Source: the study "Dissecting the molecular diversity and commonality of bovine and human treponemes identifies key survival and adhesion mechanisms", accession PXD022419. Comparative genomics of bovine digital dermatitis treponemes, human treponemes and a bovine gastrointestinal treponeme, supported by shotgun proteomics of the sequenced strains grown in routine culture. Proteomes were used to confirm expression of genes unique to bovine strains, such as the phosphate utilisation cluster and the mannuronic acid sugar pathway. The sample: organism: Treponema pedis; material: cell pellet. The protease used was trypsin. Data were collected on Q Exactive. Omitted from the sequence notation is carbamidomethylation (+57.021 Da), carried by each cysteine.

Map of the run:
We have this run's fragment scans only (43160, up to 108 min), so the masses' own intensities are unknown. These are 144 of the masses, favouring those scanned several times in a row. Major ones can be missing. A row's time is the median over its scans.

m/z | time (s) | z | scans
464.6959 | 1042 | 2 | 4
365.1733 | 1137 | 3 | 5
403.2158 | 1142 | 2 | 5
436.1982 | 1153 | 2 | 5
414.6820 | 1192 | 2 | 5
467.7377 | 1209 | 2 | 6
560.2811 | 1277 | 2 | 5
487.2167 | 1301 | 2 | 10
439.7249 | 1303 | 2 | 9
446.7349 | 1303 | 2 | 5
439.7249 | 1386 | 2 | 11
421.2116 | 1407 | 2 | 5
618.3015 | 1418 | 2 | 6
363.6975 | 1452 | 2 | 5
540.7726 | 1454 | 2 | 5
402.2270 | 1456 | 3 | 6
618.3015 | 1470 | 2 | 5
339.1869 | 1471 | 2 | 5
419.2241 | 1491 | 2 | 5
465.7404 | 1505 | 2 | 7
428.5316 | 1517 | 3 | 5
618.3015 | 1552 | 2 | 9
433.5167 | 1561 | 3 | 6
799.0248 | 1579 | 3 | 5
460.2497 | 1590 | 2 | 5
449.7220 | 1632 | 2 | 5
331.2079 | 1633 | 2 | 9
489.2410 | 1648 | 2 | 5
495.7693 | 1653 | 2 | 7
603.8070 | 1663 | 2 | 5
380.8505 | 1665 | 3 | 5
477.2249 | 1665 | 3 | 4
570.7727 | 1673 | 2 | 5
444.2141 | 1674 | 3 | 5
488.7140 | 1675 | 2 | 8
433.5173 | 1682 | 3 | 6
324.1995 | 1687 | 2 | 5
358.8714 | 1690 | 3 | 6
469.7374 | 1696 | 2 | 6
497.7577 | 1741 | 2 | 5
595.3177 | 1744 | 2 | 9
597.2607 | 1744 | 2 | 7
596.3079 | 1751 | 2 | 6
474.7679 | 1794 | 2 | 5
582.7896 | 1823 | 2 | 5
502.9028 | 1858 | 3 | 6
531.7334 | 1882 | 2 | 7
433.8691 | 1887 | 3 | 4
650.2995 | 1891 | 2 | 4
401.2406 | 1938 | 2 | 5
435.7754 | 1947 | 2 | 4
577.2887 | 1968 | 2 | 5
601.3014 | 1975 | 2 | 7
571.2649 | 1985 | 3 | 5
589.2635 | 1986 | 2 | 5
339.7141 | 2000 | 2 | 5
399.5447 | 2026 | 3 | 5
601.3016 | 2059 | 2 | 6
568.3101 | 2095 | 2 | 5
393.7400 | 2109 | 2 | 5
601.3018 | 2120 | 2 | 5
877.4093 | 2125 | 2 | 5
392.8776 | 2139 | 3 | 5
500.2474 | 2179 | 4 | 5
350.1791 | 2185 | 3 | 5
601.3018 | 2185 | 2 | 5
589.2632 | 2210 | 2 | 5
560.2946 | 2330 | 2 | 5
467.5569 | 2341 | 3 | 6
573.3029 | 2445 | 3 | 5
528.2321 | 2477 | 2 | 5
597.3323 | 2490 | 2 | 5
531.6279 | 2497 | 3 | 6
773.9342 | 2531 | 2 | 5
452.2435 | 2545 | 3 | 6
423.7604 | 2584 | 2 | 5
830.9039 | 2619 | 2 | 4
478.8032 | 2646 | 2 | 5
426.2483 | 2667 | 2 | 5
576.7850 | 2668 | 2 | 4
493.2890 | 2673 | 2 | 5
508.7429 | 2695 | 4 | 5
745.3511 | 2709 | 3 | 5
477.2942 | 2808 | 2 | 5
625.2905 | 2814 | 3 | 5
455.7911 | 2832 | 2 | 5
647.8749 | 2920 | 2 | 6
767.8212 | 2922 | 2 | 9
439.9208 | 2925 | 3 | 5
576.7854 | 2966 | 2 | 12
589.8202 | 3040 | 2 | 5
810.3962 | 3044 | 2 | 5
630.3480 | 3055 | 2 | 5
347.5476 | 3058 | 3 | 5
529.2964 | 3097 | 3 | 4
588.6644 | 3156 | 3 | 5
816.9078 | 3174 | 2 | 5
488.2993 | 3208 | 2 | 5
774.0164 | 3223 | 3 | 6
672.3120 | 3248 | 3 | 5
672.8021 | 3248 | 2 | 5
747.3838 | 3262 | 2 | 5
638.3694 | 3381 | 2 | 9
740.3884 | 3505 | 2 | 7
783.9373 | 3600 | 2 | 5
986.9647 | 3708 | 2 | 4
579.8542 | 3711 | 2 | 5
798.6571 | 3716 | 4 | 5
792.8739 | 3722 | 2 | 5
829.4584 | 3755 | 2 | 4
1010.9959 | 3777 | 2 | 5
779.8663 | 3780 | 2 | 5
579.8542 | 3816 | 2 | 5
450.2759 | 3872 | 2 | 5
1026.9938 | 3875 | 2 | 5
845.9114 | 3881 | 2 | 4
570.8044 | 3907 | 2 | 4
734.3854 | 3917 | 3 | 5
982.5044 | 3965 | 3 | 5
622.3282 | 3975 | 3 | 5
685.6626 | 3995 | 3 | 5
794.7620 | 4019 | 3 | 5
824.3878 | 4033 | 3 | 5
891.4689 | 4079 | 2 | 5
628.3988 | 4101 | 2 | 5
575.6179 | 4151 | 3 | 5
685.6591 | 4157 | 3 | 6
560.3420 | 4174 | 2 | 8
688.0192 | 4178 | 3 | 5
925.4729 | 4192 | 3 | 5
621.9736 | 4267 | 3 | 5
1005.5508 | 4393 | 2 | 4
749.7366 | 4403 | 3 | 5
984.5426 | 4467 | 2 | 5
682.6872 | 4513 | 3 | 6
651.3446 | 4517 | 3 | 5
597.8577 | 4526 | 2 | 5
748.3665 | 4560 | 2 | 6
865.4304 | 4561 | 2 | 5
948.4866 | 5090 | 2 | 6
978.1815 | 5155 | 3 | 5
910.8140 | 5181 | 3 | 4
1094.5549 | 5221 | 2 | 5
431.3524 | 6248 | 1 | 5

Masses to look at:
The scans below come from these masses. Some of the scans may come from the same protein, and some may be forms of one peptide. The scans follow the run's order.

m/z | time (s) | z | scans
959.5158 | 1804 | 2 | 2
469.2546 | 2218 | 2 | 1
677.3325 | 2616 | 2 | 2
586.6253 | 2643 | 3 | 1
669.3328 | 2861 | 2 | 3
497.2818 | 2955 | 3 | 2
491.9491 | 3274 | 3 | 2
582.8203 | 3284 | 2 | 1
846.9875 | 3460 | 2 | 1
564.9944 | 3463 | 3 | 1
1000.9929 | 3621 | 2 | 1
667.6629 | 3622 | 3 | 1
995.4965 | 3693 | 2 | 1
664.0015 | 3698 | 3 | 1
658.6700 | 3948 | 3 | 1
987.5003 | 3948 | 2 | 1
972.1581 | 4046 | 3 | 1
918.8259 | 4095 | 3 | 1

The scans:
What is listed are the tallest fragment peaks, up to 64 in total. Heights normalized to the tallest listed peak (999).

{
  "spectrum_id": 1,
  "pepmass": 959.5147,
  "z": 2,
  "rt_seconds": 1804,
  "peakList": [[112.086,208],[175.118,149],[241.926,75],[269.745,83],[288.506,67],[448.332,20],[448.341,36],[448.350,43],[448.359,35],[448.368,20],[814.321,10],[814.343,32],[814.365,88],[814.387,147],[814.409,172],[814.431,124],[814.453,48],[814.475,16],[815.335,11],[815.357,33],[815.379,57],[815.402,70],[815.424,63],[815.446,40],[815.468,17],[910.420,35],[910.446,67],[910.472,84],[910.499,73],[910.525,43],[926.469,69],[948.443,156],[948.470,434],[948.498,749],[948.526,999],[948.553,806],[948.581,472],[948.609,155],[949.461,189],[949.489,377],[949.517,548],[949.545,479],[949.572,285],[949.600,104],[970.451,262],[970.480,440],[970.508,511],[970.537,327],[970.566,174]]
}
Plausible peptides: no peptide assigned

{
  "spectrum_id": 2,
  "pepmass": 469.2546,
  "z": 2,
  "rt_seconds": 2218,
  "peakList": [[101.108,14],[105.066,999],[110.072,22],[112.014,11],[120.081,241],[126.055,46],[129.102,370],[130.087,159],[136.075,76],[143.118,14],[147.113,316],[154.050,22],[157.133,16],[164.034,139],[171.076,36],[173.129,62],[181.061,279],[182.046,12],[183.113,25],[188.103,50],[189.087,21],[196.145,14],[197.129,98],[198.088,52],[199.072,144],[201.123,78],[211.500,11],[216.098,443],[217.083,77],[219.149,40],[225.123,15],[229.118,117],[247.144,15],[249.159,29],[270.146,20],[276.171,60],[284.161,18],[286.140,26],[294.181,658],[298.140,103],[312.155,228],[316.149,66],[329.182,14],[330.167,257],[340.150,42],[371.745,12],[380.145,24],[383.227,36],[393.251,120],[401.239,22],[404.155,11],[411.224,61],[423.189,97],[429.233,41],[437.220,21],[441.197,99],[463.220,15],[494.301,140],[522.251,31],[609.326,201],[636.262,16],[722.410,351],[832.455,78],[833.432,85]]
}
Plausible peptides:
1) SQLDTVFK	very high, 99%
Source protein: pyridoxal kinase (thiD, S6A379, Treponema pedis)
Annotation: Imm-K (101.108) | Imm-F (120.081) | y1-H2O (129.102) | y1-NH3 (130.087) | y1 (147.113) | internal TV-CO (173.129) | internal TV-H2O (183.113) | a2 (188.103) | internal DT-CO (189.087) | b2-H2O (198.088) | b2-NH3 (199.072) | internal TV (201.123) | b2 (216.098) | internal DT (217.083) | internal VF-CO (219.149) | internal LD (229.118) | internal VF (247.144) | y2-H2O (276.171) | y2 (294.181) | internal DTV-H2O (298.140) | b3-NH3 (312.155) | internal DTV (316.149) | b3 (329.182) | internal LDT (330.167) | y3 (393.251) | internal LDTV (429.233) | internal DTVF (463.220) | y4 (494.301) | y5 (609.326) | y6 (722.410) | y7-H2O (832.455)

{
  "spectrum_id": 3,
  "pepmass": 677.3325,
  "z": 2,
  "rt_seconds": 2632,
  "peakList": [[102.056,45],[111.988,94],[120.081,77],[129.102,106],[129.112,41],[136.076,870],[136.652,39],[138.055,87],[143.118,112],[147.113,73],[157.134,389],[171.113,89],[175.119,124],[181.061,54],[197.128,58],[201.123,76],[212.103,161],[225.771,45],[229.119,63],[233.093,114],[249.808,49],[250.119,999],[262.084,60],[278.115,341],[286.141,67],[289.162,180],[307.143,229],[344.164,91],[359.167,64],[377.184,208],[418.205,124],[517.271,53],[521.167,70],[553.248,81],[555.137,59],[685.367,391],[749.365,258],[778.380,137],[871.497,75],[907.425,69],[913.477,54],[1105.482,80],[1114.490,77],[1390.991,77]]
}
Plausible peptides:
1) NYVLDPVM[+15.9949]VCK	very high, 99%
Source protein: pyridoxal kinase (thiD, S6A379, Treponema pedis)
Annotation: y1-H2O (129.102) | Imm-Y (136.076) | y1 (147.113) | internal PV (197.128) | internal LD-CO (201.123) | internal LD (229.119) | a2 (250.119) | b2 (278.115) | y2 (307.143) | internal PVM[+15.9949] (344.164) | b3-H2O (359.167) | b3 (377.184) | y4 (553.248) | y6-CH4SO (685.367) | y6 (749.365) | y8-CH4SO (913.477)

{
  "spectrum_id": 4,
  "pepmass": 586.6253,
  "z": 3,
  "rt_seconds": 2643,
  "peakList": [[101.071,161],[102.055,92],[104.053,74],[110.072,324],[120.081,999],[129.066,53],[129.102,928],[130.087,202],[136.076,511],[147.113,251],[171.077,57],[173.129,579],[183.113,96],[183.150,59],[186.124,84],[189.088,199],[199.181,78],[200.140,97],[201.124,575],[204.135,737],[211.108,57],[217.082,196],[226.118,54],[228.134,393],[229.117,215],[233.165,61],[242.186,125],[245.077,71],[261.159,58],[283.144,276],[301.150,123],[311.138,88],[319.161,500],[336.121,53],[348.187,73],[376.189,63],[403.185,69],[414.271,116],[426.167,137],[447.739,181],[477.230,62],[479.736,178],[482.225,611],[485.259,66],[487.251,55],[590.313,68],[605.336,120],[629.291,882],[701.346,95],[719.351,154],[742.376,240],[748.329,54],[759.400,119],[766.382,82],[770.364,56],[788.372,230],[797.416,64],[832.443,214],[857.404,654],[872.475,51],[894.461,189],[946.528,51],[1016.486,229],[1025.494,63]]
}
Plausible peptides:
1) LKDEQSSIDIFYDGK	very high, 99%
Source protein: pyridoxal kinase (thiD, S6A379, Treponema pedis)
Annotation: Imm-Q (101.071) | Imm-E (102.055) | Imm-F (120.081) | y1-H2O (129.102) | y1-NH3 (130.087) | Imm-Y (136.076) | y1 (147.113) | internal SI-CO (173.129) | internal SI-H2O (183.113) | y2-H2O (186.124) | internal SI (201.124) | y2 (204.135) | internal DE-CO (217.082) | internal ID (229.117) | internal IF-CO (233.165) | b2 (242.186) | internal DE (245.077) | internal IF (261.159) | internal FY-CO (283.144) | y3-H2O (301.150) | internal FY (311.138) | y3 (319.161) | internal YDG (336.121) | internal DIF (376.189) | internal SSID (403.185) | internal FYD (426.167) | y8-NH3(2+) (477.230) | y4 (482.225) | y5 (629.291) | b6 (701.346) | y6 (742.376) | b7-H2O (770.364) | b7 (788.372) | y7 (857.404) | b9 (1016.486)

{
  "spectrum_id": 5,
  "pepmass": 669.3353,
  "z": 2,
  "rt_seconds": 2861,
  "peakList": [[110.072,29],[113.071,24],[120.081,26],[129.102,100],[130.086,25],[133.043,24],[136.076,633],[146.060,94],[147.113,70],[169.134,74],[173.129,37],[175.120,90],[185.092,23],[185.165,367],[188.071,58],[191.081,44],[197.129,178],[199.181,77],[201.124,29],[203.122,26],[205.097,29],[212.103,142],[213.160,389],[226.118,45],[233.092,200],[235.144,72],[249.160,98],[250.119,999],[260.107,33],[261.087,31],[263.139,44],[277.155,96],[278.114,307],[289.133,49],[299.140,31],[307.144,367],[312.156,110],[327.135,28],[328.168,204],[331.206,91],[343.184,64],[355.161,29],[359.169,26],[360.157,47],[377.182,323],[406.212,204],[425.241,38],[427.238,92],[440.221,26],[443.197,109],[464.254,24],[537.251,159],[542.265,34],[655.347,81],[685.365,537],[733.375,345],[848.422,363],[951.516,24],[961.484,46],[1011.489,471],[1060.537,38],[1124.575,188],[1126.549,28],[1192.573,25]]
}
Relative to scan 3, this peptide measures about 15.99 Da lighter. Shared peaks include that scan's b2, b3, y1 and y2. Moved by the same mass: scan 3's y4 to 537.251, y6 to 733.375.
Plausible peptides:
1) NYVLDPVMVCK	very high, 99%
Source protein: pyridoxal kinase (thiD, S6A379, Treponema pedis)
Annotation: y1-H2O (129.102) | y1-NH3 (130.086) | Imm-C(cam) (133.043) | Imm-Y (136.076) | y1 (147.113) | internal PV-CO (169.134) | internal PV (197.129) | internal YV-CO (235.144) | a2 (250.119) | internal VC (260.107) | b2-NH3 (261.087) | internal YV (263.139) | b2 (278.114) | y2-H2O (289.133) | y2 (307.144) | internal DPV (312.156) | internal PVM (328.168) | b3-H2O (359.169) | b3-NH3 (360.157) | b3 (377.182) | y3 (406.212) | internal VLDP (425.241) | internal PVMV (427.238) | internal DPVM (443.197) | y4 (537.251) | y6 (733.375) | y8 (961.484)
Probably mixed in: LVIYYPQEVGR, 2+, precursor 668.87. Ions: y1 (175.120) | b2 (213.160) | y6 (685.365) | y7 (848.422) | y8 (1011.489) | y9 (1124.575)

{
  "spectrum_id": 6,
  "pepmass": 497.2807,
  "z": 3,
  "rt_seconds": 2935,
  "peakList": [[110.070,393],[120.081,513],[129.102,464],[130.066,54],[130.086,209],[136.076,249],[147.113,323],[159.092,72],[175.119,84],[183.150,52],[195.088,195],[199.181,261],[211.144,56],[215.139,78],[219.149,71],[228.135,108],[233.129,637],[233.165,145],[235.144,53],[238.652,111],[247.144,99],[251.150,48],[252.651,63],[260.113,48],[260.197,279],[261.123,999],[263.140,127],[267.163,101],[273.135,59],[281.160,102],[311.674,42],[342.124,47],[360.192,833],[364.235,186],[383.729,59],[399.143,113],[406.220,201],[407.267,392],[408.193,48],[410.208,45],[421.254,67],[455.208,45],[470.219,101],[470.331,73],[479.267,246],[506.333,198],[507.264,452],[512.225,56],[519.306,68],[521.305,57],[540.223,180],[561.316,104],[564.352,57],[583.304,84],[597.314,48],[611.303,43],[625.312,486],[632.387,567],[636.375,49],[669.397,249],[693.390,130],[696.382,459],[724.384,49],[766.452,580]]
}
Plausible peptides:
1) IIHGM[+15.9949]GVPYVFIK	very high, 99%
Source protein: pyridoxal kinase (thiD, S6A379, Treponema pedis)
Annotation: Imm-H (110.070) | Imm-F (120.081) | y1-H2O (129.102) | y1-NH3 (130.086) | Imm-Y (136.076) | y1 (147.113) | a2 (199.181) | y2 (260.197) | internal HGM[+15.9949] (342.124) | internal VPY (360.192) | b3 (364.235) | y6(2+) (383.729) | internal HGM[+15.9949]G (399.143) | y3 (407.267) | internal YVF (410.208) | b4 (421.254) | internal IHGM[+15.9949] (455.208) | y4 (506.333) | internal PYVF (507.264) | b6-CH4SO (561.316) | a6 (597.314) | b6 (625.312) | y5 (669.397) | a7 (696.382) | b7 (724.384) | y6 (766.452)

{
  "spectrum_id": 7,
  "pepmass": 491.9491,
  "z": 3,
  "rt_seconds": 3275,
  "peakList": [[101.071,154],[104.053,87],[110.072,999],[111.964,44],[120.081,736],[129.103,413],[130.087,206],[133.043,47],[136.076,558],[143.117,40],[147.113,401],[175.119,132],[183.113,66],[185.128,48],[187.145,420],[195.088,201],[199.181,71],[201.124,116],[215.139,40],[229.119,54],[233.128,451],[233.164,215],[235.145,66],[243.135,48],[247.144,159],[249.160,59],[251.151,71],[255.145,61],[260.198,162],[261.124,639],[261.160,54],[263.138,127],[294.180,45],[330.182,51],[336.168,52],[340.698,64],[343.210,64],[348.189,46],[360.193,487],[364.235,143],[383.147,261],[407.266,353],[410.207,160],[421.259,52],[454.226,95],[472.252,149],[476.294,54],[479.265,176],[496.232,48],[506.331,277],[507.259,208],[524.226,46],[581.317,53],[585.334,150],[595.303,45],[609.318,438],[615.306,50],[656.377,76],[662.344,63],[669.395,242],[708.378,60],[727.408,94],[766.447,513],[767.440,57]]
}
Against scan 6, this peptide measures about 15.99 Da lighter. Recurring here: that scan's b3, b4, y1, y2, y3, y4, y5 and y6. Moved by the same mass: scan 6's b6 to 609.318, b7 to 708.378.
Plausible peptides:
1) IIHGMGVPYVFIK	very high, 99%
Source protein: pyridoxal kinase (thiD, S6A379, Treponema pedis)
Annotation: Imm-M (104.053) | Imm-H (110.072) | Imm-F (120.081) | y1-H2O (129.103) | y1-NH3 (130.087) | Imm-Y (136.076) | y1 (147.113) | internal HG (195.088) | a2 (199.181) | internal PY-CO (233.128) | internal FI-CO (233.164) | internal YV-CO (235.145) | internal VF (247.144) | internal IH (251.151) | y2 (260.198) | internal PY (261.124) | internal FI (261.160) | internal YV (263.138) | internal VPY (360.193) | b3 (364.235) | y3 (407.266) | internal YVF (410.207) | b4 (421.259) | y4 (506.331) | internal PYVF (507.259) | b6 (609.318) | y5 (669.395) | b7 (708.378) | y6 (766.447)

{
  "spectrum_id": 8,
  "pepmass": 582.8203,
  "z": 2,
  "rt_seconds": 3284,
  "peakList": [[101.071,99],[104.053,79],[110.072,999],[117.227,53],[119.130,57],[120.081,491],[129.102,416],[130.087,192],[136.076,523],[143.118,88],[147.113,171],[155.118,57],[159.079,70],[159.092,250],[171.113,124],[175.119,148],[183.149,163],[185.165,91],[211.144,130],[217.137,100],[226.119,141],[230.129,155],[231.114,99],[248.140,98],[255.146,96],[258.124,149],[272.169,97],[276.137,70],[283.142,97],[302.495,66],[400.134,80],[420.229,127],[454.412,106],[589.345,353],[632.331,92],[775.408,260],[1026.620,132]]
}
Plausible peptides: unidentified

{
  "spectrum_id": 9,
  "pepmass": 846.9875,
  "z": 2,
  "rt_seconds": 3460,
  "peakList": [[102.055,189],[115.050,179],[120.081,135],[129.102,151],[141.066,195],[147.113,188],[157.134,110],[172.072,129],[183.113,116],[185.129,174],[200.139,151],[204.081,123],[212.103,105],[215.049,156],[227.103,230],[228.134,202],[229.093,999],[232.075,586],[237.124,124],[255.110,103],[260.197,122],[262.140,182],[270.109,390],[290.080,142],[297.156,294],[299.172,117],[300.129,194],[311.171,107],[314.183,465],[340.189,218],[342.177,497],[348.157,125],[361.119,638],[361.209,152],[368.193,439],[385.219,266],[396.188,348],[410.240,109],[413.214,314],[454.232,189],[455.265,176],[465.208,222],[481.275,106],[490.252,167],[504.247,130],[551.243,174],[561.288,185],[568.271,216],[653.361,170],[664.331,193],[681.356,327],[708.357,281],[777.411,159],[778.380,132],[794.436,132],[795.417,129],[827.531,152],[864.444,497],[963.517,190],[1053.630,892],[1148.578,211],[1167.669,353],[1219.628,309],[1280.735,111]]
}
Plausible peptides:
1) GGNIALNPELNNLIIK	very high, 99%
Source protein: pyridoxal kinase (thiD, S6A379, Treponema pedis)
Annotation: Imm-E (102.055) | b2 (115.050) | y1-H2O (129.102) | y1 (147.113) | b3 (229.093) | y2 (260.197) | internal NIA (299.172) | a4 (314.183) | internal PEL (340.189) | b4 (342.177) | a5 (385.219) | b5-NH3 (396.188) | b5 (413.214) | internal LNPE (454.232) | internal PELNN (568.271) | internal PELNNL (681.356) | y7 (827.531) | y9 (1053.630) | y10 (1167.669)
Probably mixed in: ACEIANAVGVFAEVDK, 2+, precursor 846.92. Ions: b2 (232.075) | y2 (262.140) | b3 (361.119) | y3 (361.209) | y4 (490.252) | y5 (561.288) | y6 (708.357) | y8 (864.444) | y9 (963.517) | y12 (1219.628)

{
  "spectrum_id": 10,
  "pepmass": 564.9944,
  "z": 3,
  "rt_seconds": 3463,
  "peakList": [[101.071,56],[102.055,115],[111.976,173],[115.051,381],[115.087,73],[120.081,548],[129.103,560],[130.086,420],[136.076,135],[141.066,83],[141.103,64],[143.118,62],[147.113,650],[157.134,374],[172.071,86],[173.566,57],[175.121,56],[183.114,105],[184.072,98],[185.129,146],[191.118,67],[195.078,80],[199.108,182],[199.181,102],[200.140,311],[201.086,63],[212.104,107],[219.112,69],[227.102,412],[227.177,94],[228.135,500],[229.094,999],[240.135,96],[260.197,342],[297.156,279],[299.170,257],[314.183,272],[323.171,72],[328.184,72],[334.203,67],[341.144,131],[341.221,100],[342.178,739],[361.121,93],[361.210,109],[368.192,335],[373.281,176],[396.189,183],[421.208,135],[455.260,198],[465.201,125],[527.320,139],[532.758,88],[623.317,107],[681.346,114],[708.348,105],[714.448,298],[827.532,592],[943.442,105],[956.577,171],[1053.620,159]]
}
Same neutral mass as scan 9, in a different charge state and at about the same time. Recurring here: that scan's b2, b3, b4, y1, y2 and y7.
Plausible peptides:
1) GGNIALNPELNNLIIK	very high, 99%
Source protein: pyridoxal kinase (thiD, S6A379, Treponema pedis)
Annotation: Imm-E (102.055) | b2 (115.051) | y1-H2O (129.103) | y1-NH3 (130.086) | y1 (147.113) | internal IA-CO (157.134) | internal GN (172.071) | internal IA (185.129) | internal PE-CO (199.108) | internal LI-CO (199.181) | internal NI-CO (200.140) | internal NP (212.104) | internal PE (227.102) | internal LI (227.177) | internal NI (228.135) | b3 (229.094) | y2 (260.197) | internal NIA (299.170) | a4 (314.183) | internal NPE (341.144) | internal NLI (341.221) | b4 (342.178) | y3 (373.281) | b5-NH3 (396.189) | internal LNNL (455.260) | y9(2+) (527.320) | b7-NH3 (623.317) | y6 (714.448) | y7 (827.532) | y8 (956.577)

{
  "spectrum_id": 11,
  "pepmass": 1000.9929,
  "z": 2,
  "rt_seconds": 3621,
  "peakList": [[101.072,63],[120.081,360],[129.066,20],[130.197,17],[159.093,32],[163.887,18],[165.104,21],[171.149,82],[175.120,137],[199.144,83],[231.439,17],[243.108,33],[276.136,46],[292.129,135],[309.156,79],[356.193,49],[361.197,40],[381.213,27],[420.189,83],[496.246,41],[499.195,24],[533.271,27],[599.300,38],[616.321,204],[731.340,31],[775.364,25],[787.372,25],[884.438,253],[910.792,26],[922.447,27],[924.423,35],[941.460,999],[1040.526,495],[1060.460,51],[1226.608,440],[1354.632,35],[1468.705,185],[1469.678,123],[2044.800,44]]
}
Plausible peptides:
1) SGFQLNQWVGPGNPSAWR	very high, 99%
Source protein: pyridoxal kinase (thiD, S6A379, Treponema pedis)
Annotation: Imm-Q (101.072) | Imm-F (120.081) | Imm-W (159.093) | y1 (175.120) | internal NQ (243.108) | internal FQ (276.136) | b3 (292.129) | internal QLN (356.193) | y2 (361.197) | b4 (420.189) | b5 (533.271) | y5-NH3 (599.300) | y5 (616.321) | b7 (775.364) | y8 (884.438) | y9-NH3 (924.423) | y9 (941.460) | y10 (1040.526) | y11 (1226.608) | y13 (1468.705)

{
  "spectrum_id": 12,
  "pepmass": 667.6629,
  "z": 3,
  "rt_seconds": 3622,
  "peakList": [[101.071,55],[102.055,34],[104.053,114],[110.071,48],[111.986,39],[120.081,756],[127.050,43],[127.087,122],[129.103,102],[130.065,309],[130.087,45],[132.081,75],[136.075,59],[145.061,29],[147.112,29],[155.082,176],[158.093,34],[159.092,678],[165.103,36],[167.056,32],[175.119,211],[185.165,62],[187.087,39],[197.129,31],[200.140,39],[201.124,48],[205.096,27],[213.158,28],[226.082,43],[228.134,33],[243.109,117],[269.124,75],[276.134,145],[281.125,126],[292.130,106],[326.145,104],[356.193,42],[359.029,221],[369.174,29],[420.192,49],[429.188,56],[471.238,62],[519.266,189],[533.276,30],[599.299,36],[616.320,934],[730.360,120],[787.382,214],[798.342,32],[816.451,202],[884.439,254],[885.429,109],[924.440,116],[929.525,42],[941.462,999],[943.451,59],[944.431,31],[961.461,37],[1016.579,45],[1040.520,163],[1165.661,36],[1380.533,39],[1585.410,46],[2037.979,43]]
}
The same neutral mass as scan 11, at another charge and at about the same time. The peaks in common include scan 11's b3, b4, b5, y1, y5, y8, y9 and y10.
Plausible peptides:
1) SGFQLNQWVGPGNPSAWR	very high, 99%
Source protein: pyridoxal kinase (thiD, S6A379, Treponema pedis)
Annotation: Imm-Q (101.071) | Imm-F (120.081) | b2-H2O (127.050) | internal GP-CO (127.087) | b2 (145.061) | internal GP (155.082) | y1-NH3 (158.093) | Imm-W (159.092) | y1 (175.119) | internal LN-CO (200.140) | internal GF (205.096) | internal LN (228.134) | internal NQ (243.109) | internal PGN (269.124) | internal FQ (276.134) | b3 (292.130) | internal GPGN (326.145) | internal QLN (356.193) | b4 (420.192) | internal NQW (429.188) | y9(2+) (471.238) | y4 (519.266) | b5 (533.276) | y5-NH3 (599.299) | y5 (616.320) | y6 (730.360) | y7 (787.382) | y8 (884.439) | y9-NH3 (924.440) | y9 (941.462) | b8-H2O (943.451) | b8-NH3 (944.431) | b8 (961.461) | y10 (1040.520)

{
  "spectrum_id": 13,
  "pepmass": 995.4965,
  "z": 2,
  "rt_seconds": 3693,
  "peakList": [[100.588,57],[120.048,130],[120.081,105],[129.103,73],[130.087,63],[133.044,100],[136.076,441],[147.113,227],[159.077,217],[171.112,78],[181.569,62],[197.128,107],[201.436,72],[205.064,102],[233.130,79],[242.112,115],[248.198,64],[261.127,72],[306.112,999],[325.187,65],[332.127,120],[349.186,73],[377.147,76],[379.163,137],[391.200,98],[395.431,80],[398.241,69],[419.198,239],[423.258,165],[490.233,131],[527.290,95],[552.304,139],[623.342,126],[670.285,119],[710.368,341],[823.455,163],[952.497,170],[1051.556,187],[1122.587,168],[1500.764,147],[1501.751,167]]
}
Plausible peptides:
1) TGM[+15.9949]LATNYAVELSAEYLK	very high, 99%
Source protein: pyridoxal kinase (thiD, S6A379, Treponema pedis)
Annotation: y1-H2O (129.103) | y1-NH3 (130.087) | Imm-Y (136.076) | y1 (147.113) | b2 (159.077) | internal AV (171.112) | internal GM[+15.9949] (205.064) | internal M[+15.9949]L-CO (233.130) | b3-CH4SO (242.112) | internal M[+15.9949]L (261.127) | b3 (306.112) | internal TNY (379.163) | a4 (391.200) | b4 (419.198) | y3 (423.258) | b5 (490.233) | y4 (552.304) | y5 (623.342) | y6 (710.368) | y7 (823.455) | y8 (952.497) | y9 (1051.556) | y10 (1122.587) | y13 (1500.764)

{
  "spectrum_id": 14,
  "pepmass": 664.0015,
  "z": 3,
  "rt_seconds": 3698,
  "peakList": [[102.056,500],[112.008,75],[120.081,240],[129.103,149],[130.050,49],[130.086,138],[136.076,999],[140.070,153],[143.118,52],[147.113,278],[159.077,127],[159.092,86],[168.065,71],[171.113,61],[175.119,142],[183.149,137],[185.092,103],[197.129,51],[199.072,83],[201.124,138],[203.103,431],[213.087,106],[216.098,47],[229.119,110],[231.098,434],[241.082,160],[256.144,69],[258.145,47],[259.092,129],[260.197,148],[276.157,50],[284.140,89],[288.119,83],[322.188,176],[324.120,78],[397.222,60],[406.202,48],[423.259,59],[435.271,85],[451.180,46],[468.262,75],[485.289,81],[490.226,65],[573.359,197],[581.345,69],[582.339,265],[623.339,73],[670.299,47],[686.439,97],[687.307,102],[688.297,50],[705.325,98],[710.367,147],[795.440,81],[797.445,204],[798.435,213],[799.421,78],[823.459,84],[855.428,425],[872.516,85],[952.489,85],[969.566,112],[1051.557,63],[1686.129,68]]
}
The same neutral mass as scan 13, in a different charge state and at about the same time. Recurring here: that scan's b5, y1, y3, y5, y6, y7, y8 and y9.
Plausible peptides:
1) TGM[+15.9949]LATNYAVELSAEYLK	very high, 99%
Source protein: pyridoxal kinase (thiD, S6A379, Treponema pedis)
Annotation: Imm-E (102.056) | y1-H2O (129.103) | y1-NH3 (130.086) | Imm-Y (136.076) | y1 (147.113) | b2 (159.077) | y2 (260.197) | internal SAE (288.119) | y3 (423.259) | internal SAEY (451.180) | b5 (490.226) | y5 (623.339) | b7-H2O (687.307) | b7-NH3 (688.297) | b7 (705.325) | y6 (710.367) | y7 (823.459) | y8 (952.489) | y9 (1051.557)

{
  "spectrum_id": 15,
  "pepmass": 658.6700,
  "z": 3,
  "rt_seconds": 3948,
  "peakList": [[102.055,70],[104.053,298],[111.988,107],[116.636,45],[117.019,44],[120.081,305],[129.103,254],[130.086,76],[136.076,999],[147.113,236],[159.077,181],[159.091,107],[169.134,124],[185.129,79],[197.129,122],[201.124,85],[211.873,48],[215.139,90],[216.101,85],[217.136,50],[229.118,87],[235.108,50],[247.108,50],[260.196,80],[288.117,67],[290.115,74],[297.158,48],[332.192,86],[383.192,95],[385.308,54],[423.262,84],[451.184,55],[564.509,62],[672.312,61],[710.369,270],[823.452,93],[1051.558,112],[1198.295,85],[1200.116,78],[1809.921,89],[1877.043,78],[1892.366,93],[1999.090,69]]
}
Against scan 13, this peptide measures about 15.99 Da lighter. Recurring here: scan 13's b2, y1, y3, y6, y7 and y9. Moved by the same mass: that scan's b3 to 290.115.
Plausible peptides:
1) TGMLATNYAVELSAEYLK	high, 90%
Source protein: pyridoxal kinase (thiD, S6A379, Treponema pedis)
Annotation: Imm-E (102.055) | Imm-M (104.053) | y1-H2O (129.103) | y1-NH3 (130.086) | Imm-Y (136.076) | y1 (147.113) | b2 (159.077) | internal LA (185.129) | internal LS (201.124) | internal VE (229.118) | internal YA (235.108) | y2 (260.196) | internal SAE (288.117) | b3 (290.115) | y3 (423.262) | internal SAEY (451.184) | b7-NH3 (672.312) | y6 (710.369) | y7 (823.452) | y9 (1051.558)

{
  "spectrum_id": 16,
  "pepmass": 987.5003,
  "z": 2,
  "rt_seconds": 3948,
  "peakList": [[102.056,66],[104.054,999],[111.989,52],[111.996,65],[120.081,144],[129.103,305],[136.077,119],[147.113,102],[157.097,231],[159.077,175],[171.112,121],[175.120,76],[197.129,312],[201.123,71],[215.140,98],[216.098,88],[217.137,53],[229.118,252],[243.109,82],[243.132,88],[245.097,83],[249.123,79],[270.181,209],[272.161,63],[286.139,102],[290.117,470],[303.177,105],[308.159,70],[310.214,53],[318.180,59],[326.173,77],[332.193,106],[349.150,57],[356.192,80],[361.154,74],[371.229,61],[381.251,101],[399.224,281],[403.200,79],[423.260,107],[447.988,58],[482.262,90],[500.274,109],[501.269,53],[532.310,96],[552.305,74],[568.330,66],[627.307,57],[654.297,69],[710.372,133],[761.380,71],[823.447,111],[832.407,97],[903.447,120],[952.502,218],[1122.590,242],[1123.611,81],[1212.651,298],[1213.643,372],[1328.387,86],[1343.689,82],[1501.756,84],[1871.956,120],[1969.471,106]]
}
The same neutral mass as scan 15, in a different charge state and at about the same time. Recurring here: that scan's b2, b3, y1, y3, y6 and y7.
Plausible peptides:
1) TGMLATNYAVELSAEYLK	very high, 99%
Source protein: pyridoxal kinase (thiD, S6A379, Treponema pedis)
Annotation: Imm-E (102.056) | Imm-M (104.054) | y1-H2O (129.103) | Imm-Y (136.077) | y1 (147.113) | b2 (159.077) | internal LSA (272.161) | b3 (290.117) | internal NYA (349.150) | b4 (403.200) | y3 (423.260) | y4 (552.305) | y6 (710.372) | y7 (823.447) | y8 (952.502) | y10 (1122.590)
Probably mixed in: LGVEITFPVIAANDSIANK, 2+, precursor 986.54. Ions: b2 (171.112) | b3 (270.181) | y3 (332.193) | b4 (399.224) | y5 (532.310) | y7 (761.380) | y12 (1212.651)

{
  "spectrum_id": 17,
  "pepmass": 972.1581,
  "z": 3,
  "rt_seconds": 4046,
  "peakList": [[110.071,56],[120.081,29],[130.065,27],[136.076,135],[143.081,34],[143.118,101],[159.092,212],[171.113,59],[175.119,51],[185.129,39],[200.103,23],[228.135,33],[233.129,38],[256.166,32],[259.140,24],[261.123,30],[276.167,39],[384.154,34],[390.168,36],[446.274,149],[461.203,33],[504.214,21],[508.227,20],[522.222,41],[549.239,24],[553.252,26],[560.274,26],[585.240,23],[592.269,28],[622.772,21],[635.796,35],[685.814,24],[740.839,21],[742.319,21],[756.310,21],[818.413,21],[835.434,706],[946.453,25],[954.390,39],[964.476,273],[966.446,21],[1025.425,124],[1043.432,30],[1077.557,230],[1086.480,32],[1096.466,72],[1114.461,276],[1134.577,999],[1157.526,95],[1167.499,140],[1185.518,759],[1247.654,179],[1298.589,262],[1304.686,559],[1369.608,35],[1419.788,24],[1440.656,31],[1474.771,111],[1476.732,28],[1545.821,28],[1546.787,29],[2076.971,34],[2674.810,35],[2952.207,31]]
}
Plausible peptides:
1) WTHGAGCTTAAAIAAGLGIGLEPYEAVTR	very high, 98%
Source protein: pyridoxal kinase (thiD, S6A379, Treponema pedis)
Annotation: Imm-H (110.071) | Imm-Y (136.076) | internal AA (143.081) | internal GL-CO (143.118) | Imm-W (159.092) | internal GL (171.113) | y1 (175.119) | internal AI (185.129) | internal AAG (200.103) | internal GLG (228.135) | internal PY-CO (233.129) | internal AAI (256.166) | y2-NH3 (259.140) | internal PY (261.123) | y2 (276.167) | internal EPY (390.168) | y4 (446.274) | internal PYEA (461.203) | b10(2+) (522.222) | b5 (553.252) | internal PYEAV (560.274) | b6-H2O (592.269) | y7-NH3 (818.413) | y7 (835.434) | y8-H2O (946.453) | b9-H2O (954.390) | y8 (964.476) | b10-H2O (1025.425) | b10 (1043.432) | y9 (1077.557) | a11 (1086.480) | b11-H2O (1096.466) | b11 (1114.461) | y10 (1134.577) | b12-H2O (1167.499) | b12 (1185.518) | y11 (1247.654) | b13 (1298.589) | y12 (1304.686) | b14 (1369.608) | b15 (1440.656) | y14 (1474.771) | y15 (1545.821)

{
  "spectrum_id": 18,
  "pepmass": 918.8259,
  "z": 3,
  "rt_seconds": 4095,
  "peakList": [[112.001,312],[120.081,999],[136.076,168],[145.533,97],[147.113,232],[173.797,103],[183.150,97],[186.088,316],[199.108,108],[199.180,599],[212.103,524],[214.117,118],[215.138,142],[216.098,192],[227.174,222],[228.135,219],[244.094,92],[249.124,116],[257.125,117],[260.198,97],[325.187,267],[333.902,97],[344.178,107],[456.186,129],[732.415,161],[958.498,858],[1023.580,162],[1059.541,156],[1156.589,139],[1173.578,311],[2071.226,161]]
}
Plausible peptides:
1) IITPNLFEAGQIANVNTPETLEEIK	high, 90%
Source protein: pyridoxal kinase (thiD, S6A379, Treponema pedis)
Annotation: Imm-F (120.081) | y1 (147.113) | internal GQ (186.088) | internal TP (199.108) | a2 (199.180) | internal PN (212.103) | internal NV (214.117) | internal IT (215.138) | internal NT (216.098) | b2 (227.174) | internal NL (228.135) | internal AGQ (257.125) | y2 (260.198) | internal PNL (325.187) | internal ETL (344.178) | y6 (732.415) | y8 (958.498) | y9 (1059.541) | y10-NH3 (1156.589) | y10 (1173.578)

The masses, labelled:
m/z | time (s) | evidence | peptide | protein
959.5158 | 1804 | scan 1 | no label | -
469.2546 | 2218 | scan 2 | SQLDTVFK | thiD
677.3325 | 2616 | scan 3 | NYVLDPVM[+15.9949]VCK | thiD
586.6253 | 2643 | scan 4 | LKDEQSSIDIFYDGK | thiD
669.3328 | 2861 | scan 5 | NYVLDPVMVCK | thiD
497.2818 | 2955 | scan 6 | IIHGM[+15.9949]GVPYVFIK | thiD
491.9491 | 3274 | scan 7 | IIHGMGVPYVFIK | thiD
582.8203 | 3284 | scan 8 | no label | -
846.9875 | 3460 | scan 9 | GGNIALNPELNNLIIK | thiD
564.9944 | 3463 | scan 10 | GGNIALNPELNNLIIK | thiD
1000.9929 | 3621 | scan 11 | SGFQLNQWVGPGNPSAWR | thiD
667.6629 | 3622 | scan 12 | SGFQLNQWVGPGNPSAWR | thiD
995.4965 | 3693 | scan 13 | TGM[+15.9949]LATNYAVELSAEYLK | thiD
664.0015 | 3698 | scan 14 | TGM[+15.9949]LATNYAVELSAEYLK | thiD
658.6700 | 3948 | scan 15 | TGMLATNYAVELSAEYLK | thiD
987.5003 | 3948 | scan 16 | TGMLATNYAVELSAEYLK | thiD
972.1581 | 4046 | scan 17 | WTHGAGCTTAAAIAAGLGIGLEPYEAVTR | thiD
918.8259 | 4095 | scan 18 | IITPNLFEAGQIANVNTPETLEEIK | thiD

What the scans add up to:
- Scans 2, 3, 4, 5, 6, 7, 9, 10, 11, 12, 13, 14, 15, 16, 17 and 18: 9 peptides of pyridoxal kinase (thiD, S6A379, Treponema pedis). These scans cover residues 62-69, 78-95, 101-127, 135-159, 164-176, 181-195, 209-237 and 248-265 of its 269 residues.